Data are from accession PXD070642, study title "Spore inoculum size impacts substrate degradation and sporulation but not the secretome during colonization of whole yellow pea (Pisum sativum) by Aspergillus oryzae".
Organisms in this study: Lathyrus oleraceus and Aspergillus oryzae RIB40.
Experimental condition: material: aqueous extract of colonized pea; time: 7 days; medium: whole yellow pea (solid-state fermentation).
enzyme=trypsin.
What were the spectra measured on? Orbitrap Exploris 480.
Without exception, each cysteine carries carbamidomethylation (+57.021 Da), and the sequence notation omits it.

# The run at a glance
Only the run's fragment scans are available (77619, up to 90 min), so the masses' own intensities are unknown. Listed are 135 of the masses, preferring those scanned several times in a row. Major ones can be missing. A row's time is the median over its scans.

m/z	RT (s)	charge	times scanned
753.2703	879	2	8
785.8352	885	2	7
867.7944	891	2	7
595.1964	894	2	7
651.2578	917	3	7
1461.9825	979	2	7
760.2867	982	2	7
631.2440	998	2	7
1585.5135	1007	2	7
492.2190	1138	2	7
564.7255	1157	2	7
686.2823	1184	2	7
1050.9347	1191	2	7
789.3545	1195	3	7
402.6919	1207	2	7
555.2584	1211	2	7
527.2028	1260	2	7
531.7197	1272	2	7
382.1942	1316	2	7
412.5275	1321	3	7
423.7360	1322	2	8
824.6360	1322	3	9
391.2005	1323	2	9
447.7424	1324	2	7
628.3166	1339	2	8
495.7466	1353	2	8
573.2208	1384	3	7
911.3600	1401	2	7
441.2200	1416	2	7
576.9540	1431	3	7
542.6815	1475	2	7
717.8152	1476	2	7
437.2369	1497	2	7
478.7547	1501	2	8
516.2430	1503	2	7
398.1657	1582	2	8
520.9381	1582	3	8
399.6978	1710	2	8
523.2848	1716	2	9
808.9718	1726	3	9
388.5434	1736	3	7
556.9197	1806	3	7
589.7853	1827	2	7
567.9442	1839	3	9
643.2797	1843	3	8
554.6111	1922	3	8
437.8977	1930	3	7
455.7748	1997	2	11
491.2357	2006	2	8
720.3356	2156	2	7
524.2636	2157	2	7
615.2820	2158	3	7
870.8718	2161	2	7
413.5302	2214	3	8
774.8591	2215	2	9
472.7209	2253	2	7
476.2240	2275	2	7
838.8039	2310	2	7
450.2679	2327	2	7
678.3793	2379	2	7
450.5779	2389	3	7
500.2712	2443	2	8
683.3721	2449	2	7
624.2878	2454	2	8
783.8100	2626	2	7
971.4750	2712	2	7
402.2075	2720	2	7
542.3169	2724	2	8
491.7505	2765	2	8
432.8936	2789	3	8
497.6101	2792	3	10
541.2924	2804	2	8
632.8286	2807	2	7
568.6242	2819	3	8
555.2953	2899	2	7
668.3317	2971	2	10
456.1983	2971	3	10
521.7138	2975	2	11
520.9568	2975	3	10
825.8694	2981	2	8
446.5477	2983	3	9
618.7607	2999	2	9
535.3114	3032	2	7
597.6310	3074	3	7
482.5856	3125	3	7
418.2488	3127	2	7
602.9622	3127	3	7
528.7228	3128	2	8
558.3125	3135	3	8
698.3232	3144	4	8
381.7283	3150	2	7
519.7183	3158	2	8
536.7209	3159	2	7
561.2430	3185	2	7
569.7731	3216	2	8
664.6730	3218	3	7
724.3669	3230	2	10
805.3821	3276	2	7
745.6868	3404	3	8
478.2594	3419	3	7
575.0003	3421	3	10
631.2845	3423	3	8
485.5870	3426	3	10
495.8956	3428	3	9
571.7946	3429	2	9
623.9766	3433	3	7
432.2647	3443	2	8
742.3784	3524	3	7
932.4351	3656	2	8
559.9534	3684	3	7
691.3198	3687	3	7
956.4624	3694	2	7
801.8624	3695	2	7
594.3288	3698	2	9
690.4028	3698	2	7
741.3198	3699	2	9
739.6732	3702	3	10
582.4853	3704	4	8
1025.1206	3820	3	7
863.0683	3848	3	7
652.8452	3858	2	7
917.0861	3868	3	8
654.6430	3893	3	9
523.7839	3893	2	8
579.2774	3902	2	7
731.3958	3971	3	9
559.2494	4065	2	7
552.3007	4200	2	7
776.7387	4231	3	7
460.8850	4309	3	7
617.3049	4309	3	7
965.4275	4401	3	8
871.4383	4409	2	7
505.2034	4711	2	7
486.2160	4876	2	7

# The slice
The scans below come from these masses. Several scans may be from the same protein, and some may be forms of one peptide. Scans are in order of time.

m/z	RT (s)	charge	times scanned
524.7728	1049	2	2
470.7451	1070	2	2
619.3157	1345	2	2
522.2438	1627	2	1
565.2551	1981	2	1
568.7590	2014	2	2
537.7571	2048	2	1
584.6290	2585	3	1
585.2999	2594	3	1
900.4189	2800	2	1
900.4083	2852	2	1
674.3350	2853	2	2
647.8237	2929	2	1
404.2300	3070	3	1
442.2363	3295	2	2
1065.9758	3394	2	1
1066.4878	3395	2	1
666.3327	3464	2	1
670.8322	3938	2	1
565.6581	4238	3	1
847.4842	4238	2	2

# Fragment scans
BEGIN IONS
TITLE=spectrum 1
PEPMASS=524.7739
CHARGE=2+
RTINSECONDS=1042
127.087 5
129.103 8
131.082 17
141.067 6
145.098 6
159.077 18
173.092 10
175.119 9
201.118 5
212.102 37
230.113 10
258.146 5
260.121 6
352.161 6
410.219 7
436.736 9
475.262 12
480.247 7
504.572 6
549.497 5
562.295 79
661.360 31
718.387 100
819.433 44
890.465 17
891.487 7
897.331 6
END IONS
Leading candidate: ASATGVSSNVR (99%)
Source protein: Probable alpha-fucosidase A (afcA, Q2USL3)
Peak annotations:
a2: 131.082
b2-H2O: 141.067
internal AT-CO: 145.098
b2: 159.077
internal AT: 173.092
y1: 175.119
b3-H2O: 212.102
b3: 230.113
internal TGV: 258.146
y8^2: 410.219
y9-H2O^2: 436.736
y4: 475.262
y10-H2O^2: 480.247
y5: 562.295
y6: 661.360
y7: 718.387
y8: 819.433
y9: 890.465

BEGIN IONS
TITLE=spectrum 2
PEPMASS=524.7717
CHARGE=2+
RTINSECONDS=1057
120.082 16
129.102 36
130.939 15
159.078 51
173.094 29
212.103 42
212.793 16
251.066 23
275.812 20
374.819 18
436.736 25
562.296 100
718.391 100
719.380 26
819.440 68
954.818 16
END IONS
Same precursor as scan 1 and at about the same time. Shared peaks include that scan's b2, y5, y7 and y8.
Leading candidate: ASATGVSSNVR (90%)
Source protein: Probable alpha-fucosidase A (afcA, Q2USL3)
Peak annotations:
b2: 159.078
internal AT: 173.094
b3-H2O: 212.103
y9-H2O^2: 436.736
y5: 562.296
y7: 718.391
y8: 819.440

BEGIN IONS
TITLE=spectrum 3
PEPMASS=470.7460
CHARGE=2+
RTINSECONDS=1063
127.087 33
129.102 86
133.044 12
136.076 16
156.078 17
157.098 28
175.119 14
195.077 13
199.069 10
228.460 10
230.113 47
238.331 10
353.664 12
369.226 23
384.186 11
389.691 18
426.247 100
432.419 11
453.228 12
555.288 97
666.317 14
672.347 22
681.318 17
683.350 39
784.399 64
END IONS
Leading candidate: GVTQEGPPR (99%)
Source protein: Probable alpha-fucosidase A (afcA, Q2USL3)
Peak annotations:
a2: 129.102
b2: 157.098
y1: 175.119
internal TQ: 230.113
y3: 369.226
y7-NH3^2: 384.186
y4: 426.247
y5: 555.288
y6-NH3: 666.317
y6: 683.350
y7: 784.399

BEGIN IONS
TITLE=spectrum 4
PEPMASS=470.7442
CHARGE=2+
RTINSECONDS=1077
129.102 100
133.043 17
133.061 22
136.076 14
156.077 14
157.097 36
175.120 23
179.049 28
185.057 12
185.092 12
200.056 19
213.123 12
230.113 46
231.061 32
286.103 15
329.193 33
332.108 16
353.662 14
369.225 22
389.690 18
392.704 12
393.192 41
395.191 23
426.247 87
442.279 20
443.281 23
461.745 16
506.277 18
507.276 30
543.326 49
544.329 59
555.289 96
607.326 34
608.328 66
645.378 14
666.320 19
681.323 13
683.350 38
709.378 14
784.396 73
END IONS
The same precursor as scan 3 and at about the same time. Recurring here: that scan's b2, y1, y3, y4, y5, y6 and y7.
Leading candidate: GVTQEGPPR (99%)
Source protein: Probable alpha-fucosidase A (afcA, Q2USL3)
Peak annotations:
a2: 129.102
b2: 157.097
y1: 175.120
internal TQ: 230.113
y3: 369.225
y7^2: 392.704
y4: 426.247
precursor-H2O^2: 461.745
y5: 555.289
y6-NH3: 666.320
y6: 683.350
y7: 784.396
Probably co-isolated: DDTTIAM[Oxidation]R (2+), giving b2 231.061, b3 332.108, y3 393.192, y4 506.277, y5 607.326

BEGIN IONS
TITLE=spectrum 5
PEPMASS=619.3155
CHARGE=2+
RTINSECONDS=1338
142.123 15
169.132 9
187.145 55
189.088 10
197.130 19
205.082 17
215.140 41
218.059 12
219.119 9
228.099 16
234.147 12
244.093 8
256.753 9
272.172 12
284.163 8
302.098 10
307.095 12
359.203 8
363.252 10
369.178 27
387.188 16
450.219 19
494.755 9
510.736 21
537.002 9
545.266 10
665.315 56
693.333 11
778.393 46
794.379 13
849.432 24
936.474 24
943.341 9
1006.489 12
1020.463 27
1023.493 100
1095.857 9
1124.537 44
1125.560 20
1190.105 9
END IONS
Leading candidate: ITSSALSQSESK (99%)
Source protein: Probable alpha-fucosidase A (afcA, Q2USL3)
Peak annotations:
a2: 187.145
internal TS: 189.088
b2-H2O: 197.130
b2: 215.140
y2: 234.147
b3-H2O: 284.163
y4: 450.219
y6: 665.315
y7: 778.393
y8: 849.432
y9: 936.474
y10-NH3: 1006.489
y10: 1023.493
y11: 1124.537

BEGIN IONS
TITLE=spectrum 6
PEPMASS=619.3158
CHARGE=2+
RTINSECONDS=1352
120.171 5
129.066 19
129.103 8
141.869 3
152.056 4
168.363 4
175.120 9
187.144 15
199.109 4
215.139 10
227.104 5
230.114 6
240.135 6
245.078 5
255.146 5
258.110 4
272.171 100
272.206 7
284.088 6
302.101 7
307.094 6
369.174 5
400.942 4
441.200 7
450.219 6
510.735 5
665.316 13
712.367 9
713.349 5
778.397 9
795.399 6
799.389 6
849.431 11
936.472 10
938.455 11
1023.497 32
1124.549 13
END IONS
Same precursor as scan 5 and at about the same time. Recurring here: scan 5's b2, y4, y6, y7, y8, y9, y10 and y11.
Leading candidate: ITSSALSQSESK (99%)
Source protein: Probable alpha-fucosidase A (afcA, Q2USL3)
Peak annotations:
y1-H2O: 129.103
a2: 187.144
b2: 215.139
y4: 450.219
y6: 665.316
y7: 778.397
y8: 849.431
y9: 936.472
y10: 1023.497
y11: 1124.549

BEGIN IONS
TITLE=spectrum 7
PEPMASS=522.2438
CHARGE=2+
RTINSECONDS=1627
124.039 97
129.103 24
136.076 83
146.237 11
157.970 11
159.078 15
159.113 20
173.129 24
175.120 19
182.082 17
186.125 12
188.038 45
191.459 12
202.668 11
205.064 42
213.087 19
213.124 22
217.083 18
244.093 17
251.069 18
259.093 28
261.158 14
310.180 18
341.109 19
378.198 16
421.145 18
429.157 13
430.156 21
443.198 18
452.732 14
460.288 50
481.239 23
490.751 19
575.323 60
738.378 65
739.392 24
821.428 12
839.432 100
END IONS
Leading candidate: GM[Oxidation]TYDTIAR (99%)
Source protein: Probable alpha-fucosidase A (afcA, Q2USL3)
Peak annotations:
imm Y: 136.076
y1: 175.120
b2: 205.064
internal DT: 217.083
y4: 460.288
y5: 575.323
y6: 738.378
y7-H2O: 821.428
y7: 839.432

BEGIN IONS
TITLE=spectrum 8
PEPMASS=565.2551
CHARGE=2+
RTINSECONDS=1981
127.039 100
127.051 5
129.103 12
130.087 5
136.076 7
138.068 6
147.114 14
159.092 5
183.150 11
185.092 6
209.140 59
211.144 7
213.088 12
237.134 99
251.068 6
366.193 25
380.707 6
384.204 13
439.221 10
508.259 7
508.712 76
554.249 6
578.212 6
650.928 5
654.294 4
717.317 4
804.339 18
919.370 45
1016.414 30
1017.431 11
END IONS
Leading candidate: LPDSYDYEK (99%)
Source protein: Probable alpha-fucosidase A (afcA, Q2USL3)
Peak annotations:
y1-H2O: 129.103
y1-NH3: 130.087
imm Y: 136.076
y1: 147.114
a2: 183.150
b2: 211.144
y3: 439.221
y8^2: 508.712
y4: 554.249
internal PDSYD: 578.212
y5: 717.317
y6: 804.339
y7: 919.370
y8: 1016.414

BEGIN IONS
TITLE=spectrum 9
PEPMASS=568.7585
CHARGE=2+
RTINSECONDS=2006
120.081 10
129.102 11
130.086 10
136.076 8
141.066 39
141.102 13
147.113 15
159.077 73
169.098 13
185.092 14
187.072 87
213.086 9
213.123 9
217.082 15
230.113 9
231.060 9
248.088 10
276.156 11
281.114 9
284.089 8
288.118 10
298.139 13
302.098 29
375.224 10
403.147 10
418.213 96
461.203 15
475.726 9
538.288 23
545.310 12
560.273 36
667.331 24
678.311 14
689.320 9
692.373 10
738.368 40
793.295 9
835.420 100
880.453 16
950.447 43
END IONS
Leading candidate: GEDPAEYVEK (99%)
Source protein: Probable alpha-fucosidase A (afcA, Q2USL3)
Peak annotations:
y1-H2O: 129.102
y1-NH3: 130.086
imm Y: 136.076
internal PA-CO: 141.102
y1: 147.113
a2: 159.077
internal PA: 169.098
internal DP-CO: 185.092
b2: 187.072
internal DP: 213.086
y2: 276.156
b3-H2O: 284.089
internal PAE: 298.139
b3: 302.098
y3: 375.224
y7^2: 418.213
internal PAEY: 461.203
y8^2: 475.726
y4: 538.288
internal PAEYV: 560.273
y5: 667.331
y6: 738.368
y7: 835.420
y8: 950.447

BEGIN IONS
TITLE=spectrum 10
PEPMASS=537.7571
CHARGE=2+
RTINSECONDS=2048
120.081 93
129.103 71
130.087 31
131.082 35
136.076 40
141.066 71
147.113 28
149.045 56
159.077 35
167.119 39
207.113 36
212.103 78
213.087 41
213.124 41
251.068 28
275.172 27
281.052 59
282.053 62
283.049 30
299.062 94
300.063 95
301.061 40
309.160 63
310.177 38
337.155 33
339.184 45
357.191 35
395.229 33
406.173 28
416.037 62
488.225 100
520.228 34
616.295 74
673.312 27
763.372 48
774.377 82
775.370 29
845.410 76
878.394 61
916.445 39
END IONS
Leading candidate: GTAATDYTFK (98%)
Source protein: Probable alpha-fucosidase A (afcA, Q2USL3)
Peak annotations:
imm F: 120.081
y1-H2O: 129.103
y1-NH3: 130.087
a2: 131.082
imm Y: 136.076
b2-H2O: 141.066
y1: 147.113
b2: 159.077
b3-H2O: 212.103
y3: 395.229
y5: 673.312
y6: 774.377
y7: 845.410
y8: 916.445

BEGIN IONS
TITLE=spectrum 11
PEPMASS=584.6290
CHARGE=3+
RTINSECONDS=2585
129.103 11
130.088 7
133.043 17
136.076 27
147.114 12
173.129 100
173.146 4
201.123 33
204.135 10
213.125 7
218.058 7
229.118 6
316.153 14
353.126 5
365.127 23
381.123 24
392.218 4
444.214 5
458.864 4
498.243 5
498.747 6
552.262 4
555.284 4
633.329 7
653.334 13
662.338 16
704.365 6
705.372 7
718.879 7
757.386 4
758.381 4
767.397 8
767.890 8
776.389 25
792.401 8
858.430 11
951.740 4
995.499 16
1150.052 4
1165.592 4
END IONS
Leading candidate: SLDLGTGIHTTTYSTGK (99%)
Source protein: Probable alpha-fucosidase A (afcA, Q2USL3)
Peak annotations:
y1-H2O: 129.103
y1-NH3: 130.088
imm Y: 136.076
y1: 147.114
a2: 173.129
b2: 201.123
y2: 204.135
internal LD: 229.118
b3: 316.153
y4: 392.218
y9^2: 498.243
y5: 555.284
y13-H2O^2: 653.334
y13^2: 662.338
y14^2: 718.879
y7: 757.386
y15-H2O^2: 767.397
y15-NH3^2: 767.890
y15^2: 776.389
y8: 858.430
y9: 995.499
y11: 1165.592

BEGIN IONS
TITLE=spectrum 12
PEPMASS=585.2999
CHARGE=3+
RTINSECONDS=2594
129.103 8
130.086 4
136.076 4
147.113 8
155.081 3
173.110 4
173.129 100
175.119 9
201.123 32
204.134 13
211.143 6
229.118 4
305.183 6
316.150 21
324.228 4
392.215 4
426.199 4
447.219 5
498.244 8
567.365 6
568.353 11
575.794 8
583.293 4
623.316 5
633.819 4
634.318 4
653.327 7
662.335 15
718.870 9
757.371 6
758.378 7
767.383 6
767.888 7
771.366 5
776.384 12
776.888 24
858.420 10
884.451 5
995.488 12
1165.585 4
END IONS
Leading candidate: SLDLGTGIHTTTYSTGK as its M+2 isotope (99%)
Source protein: Probable alpha-fucosidase A (afcA, Q2USL3)
Peak annotations:
y1-H2O: 129.103
y1-NH3: 130.086
imm Y: 136.076
y1: 147.113
a2: 173.129
b2: 201.123
y2: 204.134
internal LD: 229.118
y3: 305.183
b3: 316.150
y4: 392.215
y9^2: 498.244
y11^2: 583.293
y12^2: 633.819
y12^2 M+1: 634.318
y13-H2O^2: 653.327
y13^2: 662.335
y14^2: 718.870
y7: 757.371
y7 M+1: 758.378
y15-H2O^2: 767.383
y15-H2O^2 M+1: 767.888
y15^2: 776.384
y15^2 M+1: 776.888
y8: 858.420
y9: 995.488
y11: 1165.585

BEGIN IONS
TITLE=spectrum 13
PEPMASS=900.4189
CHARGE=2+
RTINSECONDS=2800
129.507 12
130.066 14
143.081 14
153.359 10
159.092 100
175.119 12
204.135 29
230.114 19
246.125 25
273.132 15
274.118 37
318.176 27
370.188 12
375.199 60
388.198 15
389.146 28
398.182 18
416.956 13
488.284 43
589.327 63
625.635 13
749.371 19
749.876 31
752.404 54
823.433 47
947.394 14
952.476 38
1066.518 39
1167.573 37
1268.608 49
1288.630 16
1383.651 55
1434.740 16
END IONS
Leading candidate: AASWDTTNEAYTLGNGK as its M+1 isotope (99%)
Source protein: Probable alpha-fucosidase A (afcA, Q2USL3)
Peak annotations:
b2: 143.081
imm W: 159.092
y2: 204.135
b3: 230.114
internal SW-CO: 246.125
internal SW: 274.118
y3: 318.176
y4: 375.199
internal SWD: 389.146
b4-H2O: 398.182
y5: 488.284
y6: 589.327
y7: 752.404
y8: 823.433
y9: 952.476
y10: 1066.518
y11: 1167.573
y12: 1268.608
y13: 1383.651

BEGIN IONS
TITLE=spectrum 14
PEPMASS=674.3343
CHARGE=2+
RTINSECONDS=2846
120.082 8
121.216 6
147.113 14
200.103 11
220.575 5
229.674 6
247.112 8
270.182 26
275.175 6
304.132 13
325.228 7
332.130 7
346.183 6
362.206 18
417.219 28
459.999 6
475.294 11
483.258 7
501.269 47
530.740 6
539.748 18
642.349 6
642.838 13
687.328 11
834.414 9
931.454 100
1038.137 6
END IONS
Leading candidate: LGVM[Oxidation]PFGEPGAEK (99%)
Source protein: Probable alpha-fucosidase A (afcA, Q2USL3)
Peak annotations:
imm F: 120.082
y1: 147.113
internal VM[Oxidation]: 247.112
b3: 270.182
internal GVM[Oxidation]: 304.132
b4: 417.219
y5-H2O: 483.258
y5: 501.269
y10-H2O^2: 530.740
y10^2: 539.748
y7: 687.328
y9: 931.454

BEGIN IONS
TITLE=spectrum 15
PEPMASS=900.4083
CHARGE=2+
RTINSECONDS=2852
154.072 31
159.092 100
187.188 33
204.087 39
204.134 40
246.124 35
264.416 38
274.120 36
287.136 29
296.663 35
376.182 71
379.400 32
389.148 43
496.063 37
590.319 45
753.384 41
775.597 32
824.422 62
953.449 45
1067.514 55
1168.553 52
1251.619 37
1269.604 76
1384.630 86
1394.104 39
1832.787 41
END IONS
Leading candidate: AASWDTTNEAYTLGN[Deamidated]GK (98%)
Source protein: Probable alpha-fucosidase A (afcA, Q2USL3)
Peak annotations:
imm W: 159.092
y2: 204.134
internal SW-CO: 246.124
internal SW: 274.120
y4: 376.182
internal SWD: 389.148
y6: 590.319
y7: 753.384
y8: 824.422
y9: 953.449
y10: 1067.514
y11: 1168.553
y12: 1269.604
y13: 1384.630

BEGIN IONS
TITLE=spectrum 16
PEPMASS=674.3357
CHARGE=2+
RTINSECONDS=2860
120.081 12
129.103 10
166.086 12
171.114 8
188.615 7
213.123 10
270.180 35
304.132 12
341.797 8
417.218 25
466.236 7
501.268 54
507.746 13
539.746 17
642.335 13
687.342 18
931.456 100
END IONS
Same precursor as scan 14 and at about the same time. The peaks in common include scan 14's b3, b4, y5, y7, y9 and y10^2.
Leading candidate: LGVM[Oxidation]PFGEPGAEK (90%)
Source protein: Probable alpha-fucosidase A (afcA, Q2USL3)
Peak annotations:
imm F: 120.081
y1-H2O: 129.103
b2: 171.114
b3: 270.180
internal GVM[Oxidation]: 304.132
b4: 417.218
y9^2: 466.236
y5: 501.268
y10^2: 539.746
precursor-CH4SO^2: 642.335
y7: 687.342
y9: 931.456

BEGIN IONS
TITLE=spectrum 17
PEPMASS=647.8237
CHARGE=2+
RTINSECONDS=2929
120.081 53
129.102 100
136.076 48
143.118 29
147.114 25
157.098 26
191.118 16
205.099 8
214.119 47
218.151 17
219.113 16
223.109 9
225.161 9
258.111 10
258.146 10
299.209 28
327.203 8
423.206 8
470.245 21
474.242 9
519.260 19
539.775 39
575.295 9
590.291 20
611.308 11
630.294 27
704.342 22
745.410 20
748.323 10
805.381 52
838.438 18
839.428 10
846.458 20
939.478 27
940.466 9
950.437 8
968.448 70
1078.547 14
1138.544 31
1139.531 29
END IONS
Leading candidate: GVGLYTNAGWEK (99%)
Source protein: Probable alpha-fucosidase A (afcA, Q2USL3)
Peak annotations:
a2: 129.102
imm Y: 136.076
y1: 147.114
b2: 157.098
b3: 214.119
y2-H2O: 258.146
a4: 299.209
b4: 327.203
y4: 519.260
y5: 590.291
y6: 704.342
y7: 805.381
y8-H2O: 950.437
y8: 968.448
y10: 1138.544

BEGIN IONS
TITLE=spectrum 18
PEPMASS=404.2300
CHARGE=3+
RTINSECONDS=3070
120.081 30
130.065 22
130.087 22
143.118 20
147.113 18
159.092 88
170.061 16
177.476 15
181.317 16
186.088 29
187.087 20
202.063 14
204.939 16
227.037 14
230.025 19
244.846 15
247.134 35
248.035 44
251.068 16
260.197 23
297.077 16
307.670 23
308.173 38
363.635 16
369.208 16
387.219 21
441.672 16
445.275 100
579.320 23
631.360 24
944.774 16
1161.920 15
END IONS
Leading candidate: GLHIGTWGQIK as its M+1 isotope (99%)
Source protein: Probable alpha-fucosidase A (afcA, Q2USL3)
Peak annotations:
y1-NH3: 130.087
a2: 143.118
y1: 147.113
imm W: 159.092
internal GQ: 186.088
y2: 260.197
y5-NH3^2: 307.670
b3: 308.173
y4: 445.275
b6: 579.320
y5: 631.360

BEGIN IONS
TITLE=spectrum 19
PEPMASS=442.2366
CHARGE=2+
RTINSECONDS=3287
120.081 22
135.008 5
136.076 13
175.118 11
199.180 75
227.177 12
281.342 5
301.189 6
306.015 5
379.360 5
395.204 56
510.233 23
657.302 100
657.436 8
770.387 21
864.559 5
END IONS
Leading candidate: LLFDYGR (99%)
Source protein: Probable alpha-fucosidase A (afcA, Q2USL3)
Peak annotations:
imm F: 120.081
imm Y: 136.076
y1: 175.118
a2: 199.180
b2: 227.177
y3: 395.204
y4: 510.233
y5: 657.302
y6: 770.387

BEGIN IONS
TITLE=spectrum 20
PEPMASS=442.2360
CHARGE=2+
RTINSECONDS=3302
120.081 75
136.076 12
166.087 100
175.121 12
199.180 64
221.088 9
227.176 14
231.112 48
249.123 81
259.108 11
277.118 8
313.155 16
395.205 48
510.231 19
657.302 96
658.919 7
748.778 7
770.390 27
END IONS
Same precursor as scan 19 and at about the same time. Recurring here: scan 19's b2, y1, y3, y4, y5 and y6.
Leading candidate: LLFDYGR (99%)
Source protein: Probable alpha-fucosidase A (afcA, Q2USL3)
Peak annotations:
imm F: 120.081
imm Y: 136.076
y1: 175.121
a2: 199.180
b2: 227.176
y3: 395.205
y4: 510.231
y5: 657.302
y6: 770.390

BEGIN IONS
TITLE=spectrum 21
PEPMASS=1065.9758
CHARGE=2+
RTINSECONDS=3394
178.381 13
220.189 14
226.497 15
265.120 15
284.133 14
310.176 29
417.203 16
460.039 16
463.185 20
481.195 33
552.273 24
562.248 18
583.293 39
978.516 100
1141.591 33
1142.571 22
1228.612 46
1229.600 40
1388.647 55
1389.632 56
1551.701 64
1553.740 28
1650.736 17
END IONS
Leading candidate: YTTDVYCSYPAQVCIYK (99%)
Source protein: Probable alpha-fucosidase A (afcA, Q2USL3)
Peak annotations:
b2: 265.120
y2: 310.176
internal TTDV: 417.203
b4-H2O: 463.185
b4: 481.195
b5-H2O: 562.248
y4: 583.293
y8: 978.516
y9: 1141.591
y10: 1228.612
y11: 1388.647
y12: 1551.701

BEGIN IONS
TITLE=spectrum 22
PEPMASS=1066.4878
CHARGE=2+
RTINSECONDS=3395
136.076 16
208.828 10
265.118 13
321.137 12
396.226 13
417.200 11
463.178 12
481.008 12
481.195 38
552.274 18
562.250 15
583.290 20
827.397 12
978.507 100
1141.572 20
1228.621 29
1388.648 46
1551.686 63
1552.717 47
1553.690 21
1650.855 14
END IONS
Leading candidate: YTTDVYCSYPAQVCIYK as its M+1 isotope (90%)
Source protein: Probable alpha-fucosidase A (afcA, Q2USL3)
Peak annotations:
imm Y: 136.076
b2: 265.118
internal PAQV: 396.226
internal TTDV: 417.200
b4-H2O: 463.178
b4: 481.195
b5-H2O: 562.250
y4: 583.290
y8: 978.507
y9: 1141.572
y10: 1228.621
y11: 1388.648
y12: 1551.686

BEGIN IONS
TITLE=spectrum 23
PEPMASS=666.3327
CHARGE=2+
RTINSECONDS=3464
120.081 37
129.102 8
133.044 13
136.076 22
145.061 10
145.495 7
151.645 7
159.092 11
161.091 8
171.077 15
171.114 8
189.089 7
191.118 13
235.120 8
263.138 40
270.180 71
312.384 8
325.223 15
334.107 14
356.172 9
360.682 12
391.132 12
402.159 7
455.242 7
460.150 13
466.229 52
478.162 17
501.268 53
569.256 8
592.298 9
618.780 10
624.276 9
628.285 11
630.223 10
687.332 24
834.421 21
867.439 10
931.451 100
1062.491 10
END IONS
Compared with scan 14, the neutral mass is about 16.00 Da lighter. Shared peaks include scan 14's b3, y5, y7 and y9.
Leading candidate: LGVMPFGEPGAEK (90%)
Source protein: Probable alpha-fucosidase A (afcA, Q2USL3)
Peak annotations:
imm F: 120.081
y1-H2O: 129.102
b2: 171.114
b3: 270.180
y9^2: 466.229
y5: 501.268
y7: 687.332
y9: 931.451
y10: 1062.491

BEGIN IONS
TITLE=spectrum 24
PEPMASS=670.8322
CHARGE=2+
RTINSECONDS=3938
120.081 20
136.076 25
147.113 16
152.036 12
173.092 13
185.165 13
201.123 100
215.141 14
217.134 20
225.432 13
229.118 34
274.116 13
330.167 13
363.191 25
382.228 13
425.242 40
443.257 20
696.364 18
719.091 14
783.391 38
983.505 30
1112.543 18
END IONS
Leading candidate: DLESLSSFVSEK (99%)
Source protein: protein disulfide-isomerase (AO090120000344, Q2U681)
Peak annotations:
imm F: 120.081
y1: 147.113
a2: 201.123
b2: 229.118
a3: 330.167
y3: 363.191
y6: 696.364
y7: 783.391
y9: 983.505
y10: 1112.543

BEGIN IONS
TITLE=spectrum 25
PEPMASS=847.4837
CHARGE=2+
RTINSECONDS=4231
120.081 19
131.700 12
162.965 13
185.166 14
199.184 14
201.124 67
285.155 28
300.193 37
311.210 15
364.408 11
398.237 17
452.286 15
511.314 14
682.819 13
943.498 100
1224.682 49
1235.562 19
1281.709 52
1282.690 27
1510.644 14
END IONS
Leading candidate: TVVLGPAIPAAWAGGSVK (90%)
Source protein: Probable alpha-fucosidase A (afcA, Q2USL3)
Peak annotations:
b2: 201.124
b3: 300.193
b5-H2O: 452.286
y10: 943.498
y13: 1224.682
y14: 1281.709

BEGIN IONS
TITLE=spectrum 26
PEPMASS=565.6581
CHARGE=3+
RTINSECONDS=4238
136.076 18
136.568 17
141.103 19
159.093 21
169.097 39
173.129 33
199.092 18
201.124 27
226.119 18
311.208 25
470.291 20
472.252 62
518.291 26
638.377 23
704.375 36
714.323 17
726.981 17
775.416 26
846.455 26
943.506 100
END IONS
Leading candidate: TVVLGPAIPAAWAGGSVK as its M+1 isotope (90%)
Source protein: Probable alpha-fucosidase A (afcA, Q2USL3)
Peak annotations:
internal PA-CO: 141.103
imm W: 159.093
internal PA: 169.097
a2: 173.129
b2: 201.124
internal GPA: 226.119
b5: 470.291
y10^2: 472.252
y6: 518.291
b7: 638.377
y7: 704.375
y8: 775.416
y9: 846.455
y10: 943.506

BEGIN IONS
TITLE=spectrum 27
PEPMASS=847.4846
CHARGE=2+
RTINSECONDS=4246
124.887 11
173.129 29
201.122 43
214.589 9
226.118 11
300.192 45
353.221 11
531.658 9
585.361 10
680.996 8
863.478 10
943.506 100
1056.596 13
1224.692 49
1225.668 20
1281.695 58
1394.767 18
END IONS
The same precursor as scan 25 and at about the same time. Recurring here: scan 25's b2, b3, y10, y13 and y14.
Leading candidate: TVVLGPAIPAAWAGGSVK (90%)
Source protein: Probable alpha-fucosidase A (afcA, Q2USL3)
Peak annotations:
a2: 173.129
b2: 201.122
internal GPA: 226.118
b3: 300.192
internal AIPA: 353.221
y10: 943.506
y11: 1056.596
y13: 1224.692
y14: 1281.695
y15: 1394.767

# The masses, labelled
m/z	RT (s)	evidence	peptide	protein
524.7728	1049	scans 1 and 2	ASATGVSSNVR	afcA
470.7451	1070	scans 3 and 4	GVTQEGPPR	afcA
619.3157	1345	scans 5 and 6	ITSSALSQSESK	afcA
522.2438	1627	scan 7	GM[Oxidation]TYDTIAR	afcA
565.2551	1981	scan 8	LPDSYDYEK	afcA
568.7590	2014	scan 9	GEDPAEYVEK	afcA
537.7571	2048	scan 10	GTAATDYTFK	afcA
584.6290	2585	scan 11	SLDLGTGIHTTTYSTGK	afcA
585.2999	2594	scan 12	SLDLGTGIHTTTYSTGK as its M+2 isotope	afcA
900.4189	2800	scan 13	AASWDTTNEAYTLGNGK as its M+1 isotope	afcA
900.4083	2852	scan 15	AASWDTTNEAYTLGN[Deamidated]GK	afcA
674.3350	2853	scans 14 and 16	LGVM[Oxidation]PFGEPGAEK	afcA
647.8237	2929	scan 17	GVGLYTNAGWEK	afcA
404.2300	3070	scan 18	GLHIGTWGQIK as its M+1 isotope	afcA
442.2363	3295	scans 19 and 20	LLFDYGR	afcA
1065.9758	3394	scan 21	YTTDVYCSYPAQVCIYK	afcA
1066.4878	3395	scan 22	YTTDVYCSYPAQVCIYK as its M+1 isotope	afcA
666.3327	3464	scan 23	LGVMPFGEPGAEK	afcA
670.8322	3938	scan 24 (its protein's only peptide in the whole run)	DLESLSSFVSEK	protein disulfide-isomerase (Q2U681) (rests on one peptide)
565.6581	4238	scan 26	TVVLGPAIPAAWAGGSVK as its M+1 isotope	afcA
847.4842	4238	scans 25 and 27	TVVLGPAIPAAWAGGSVK	afcA

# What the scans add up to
- Scans 1, 2, 3, 4, 5, 6, 7, 8, 9, 10, 11, 12, 13, 14, 15, 16, 17, 18, 19, 20, 21, 22, 23, 25, 26 and 27: 15 peptides of Probable alpha-fucosidase A (afcA, Q2USL3). These scans cover residues 23-52, 134-150, 153-169, 206-223, 262-293, 345-351, 507-517, 521-529, 573-584, 663-680 and 703-713 of its 723 residues.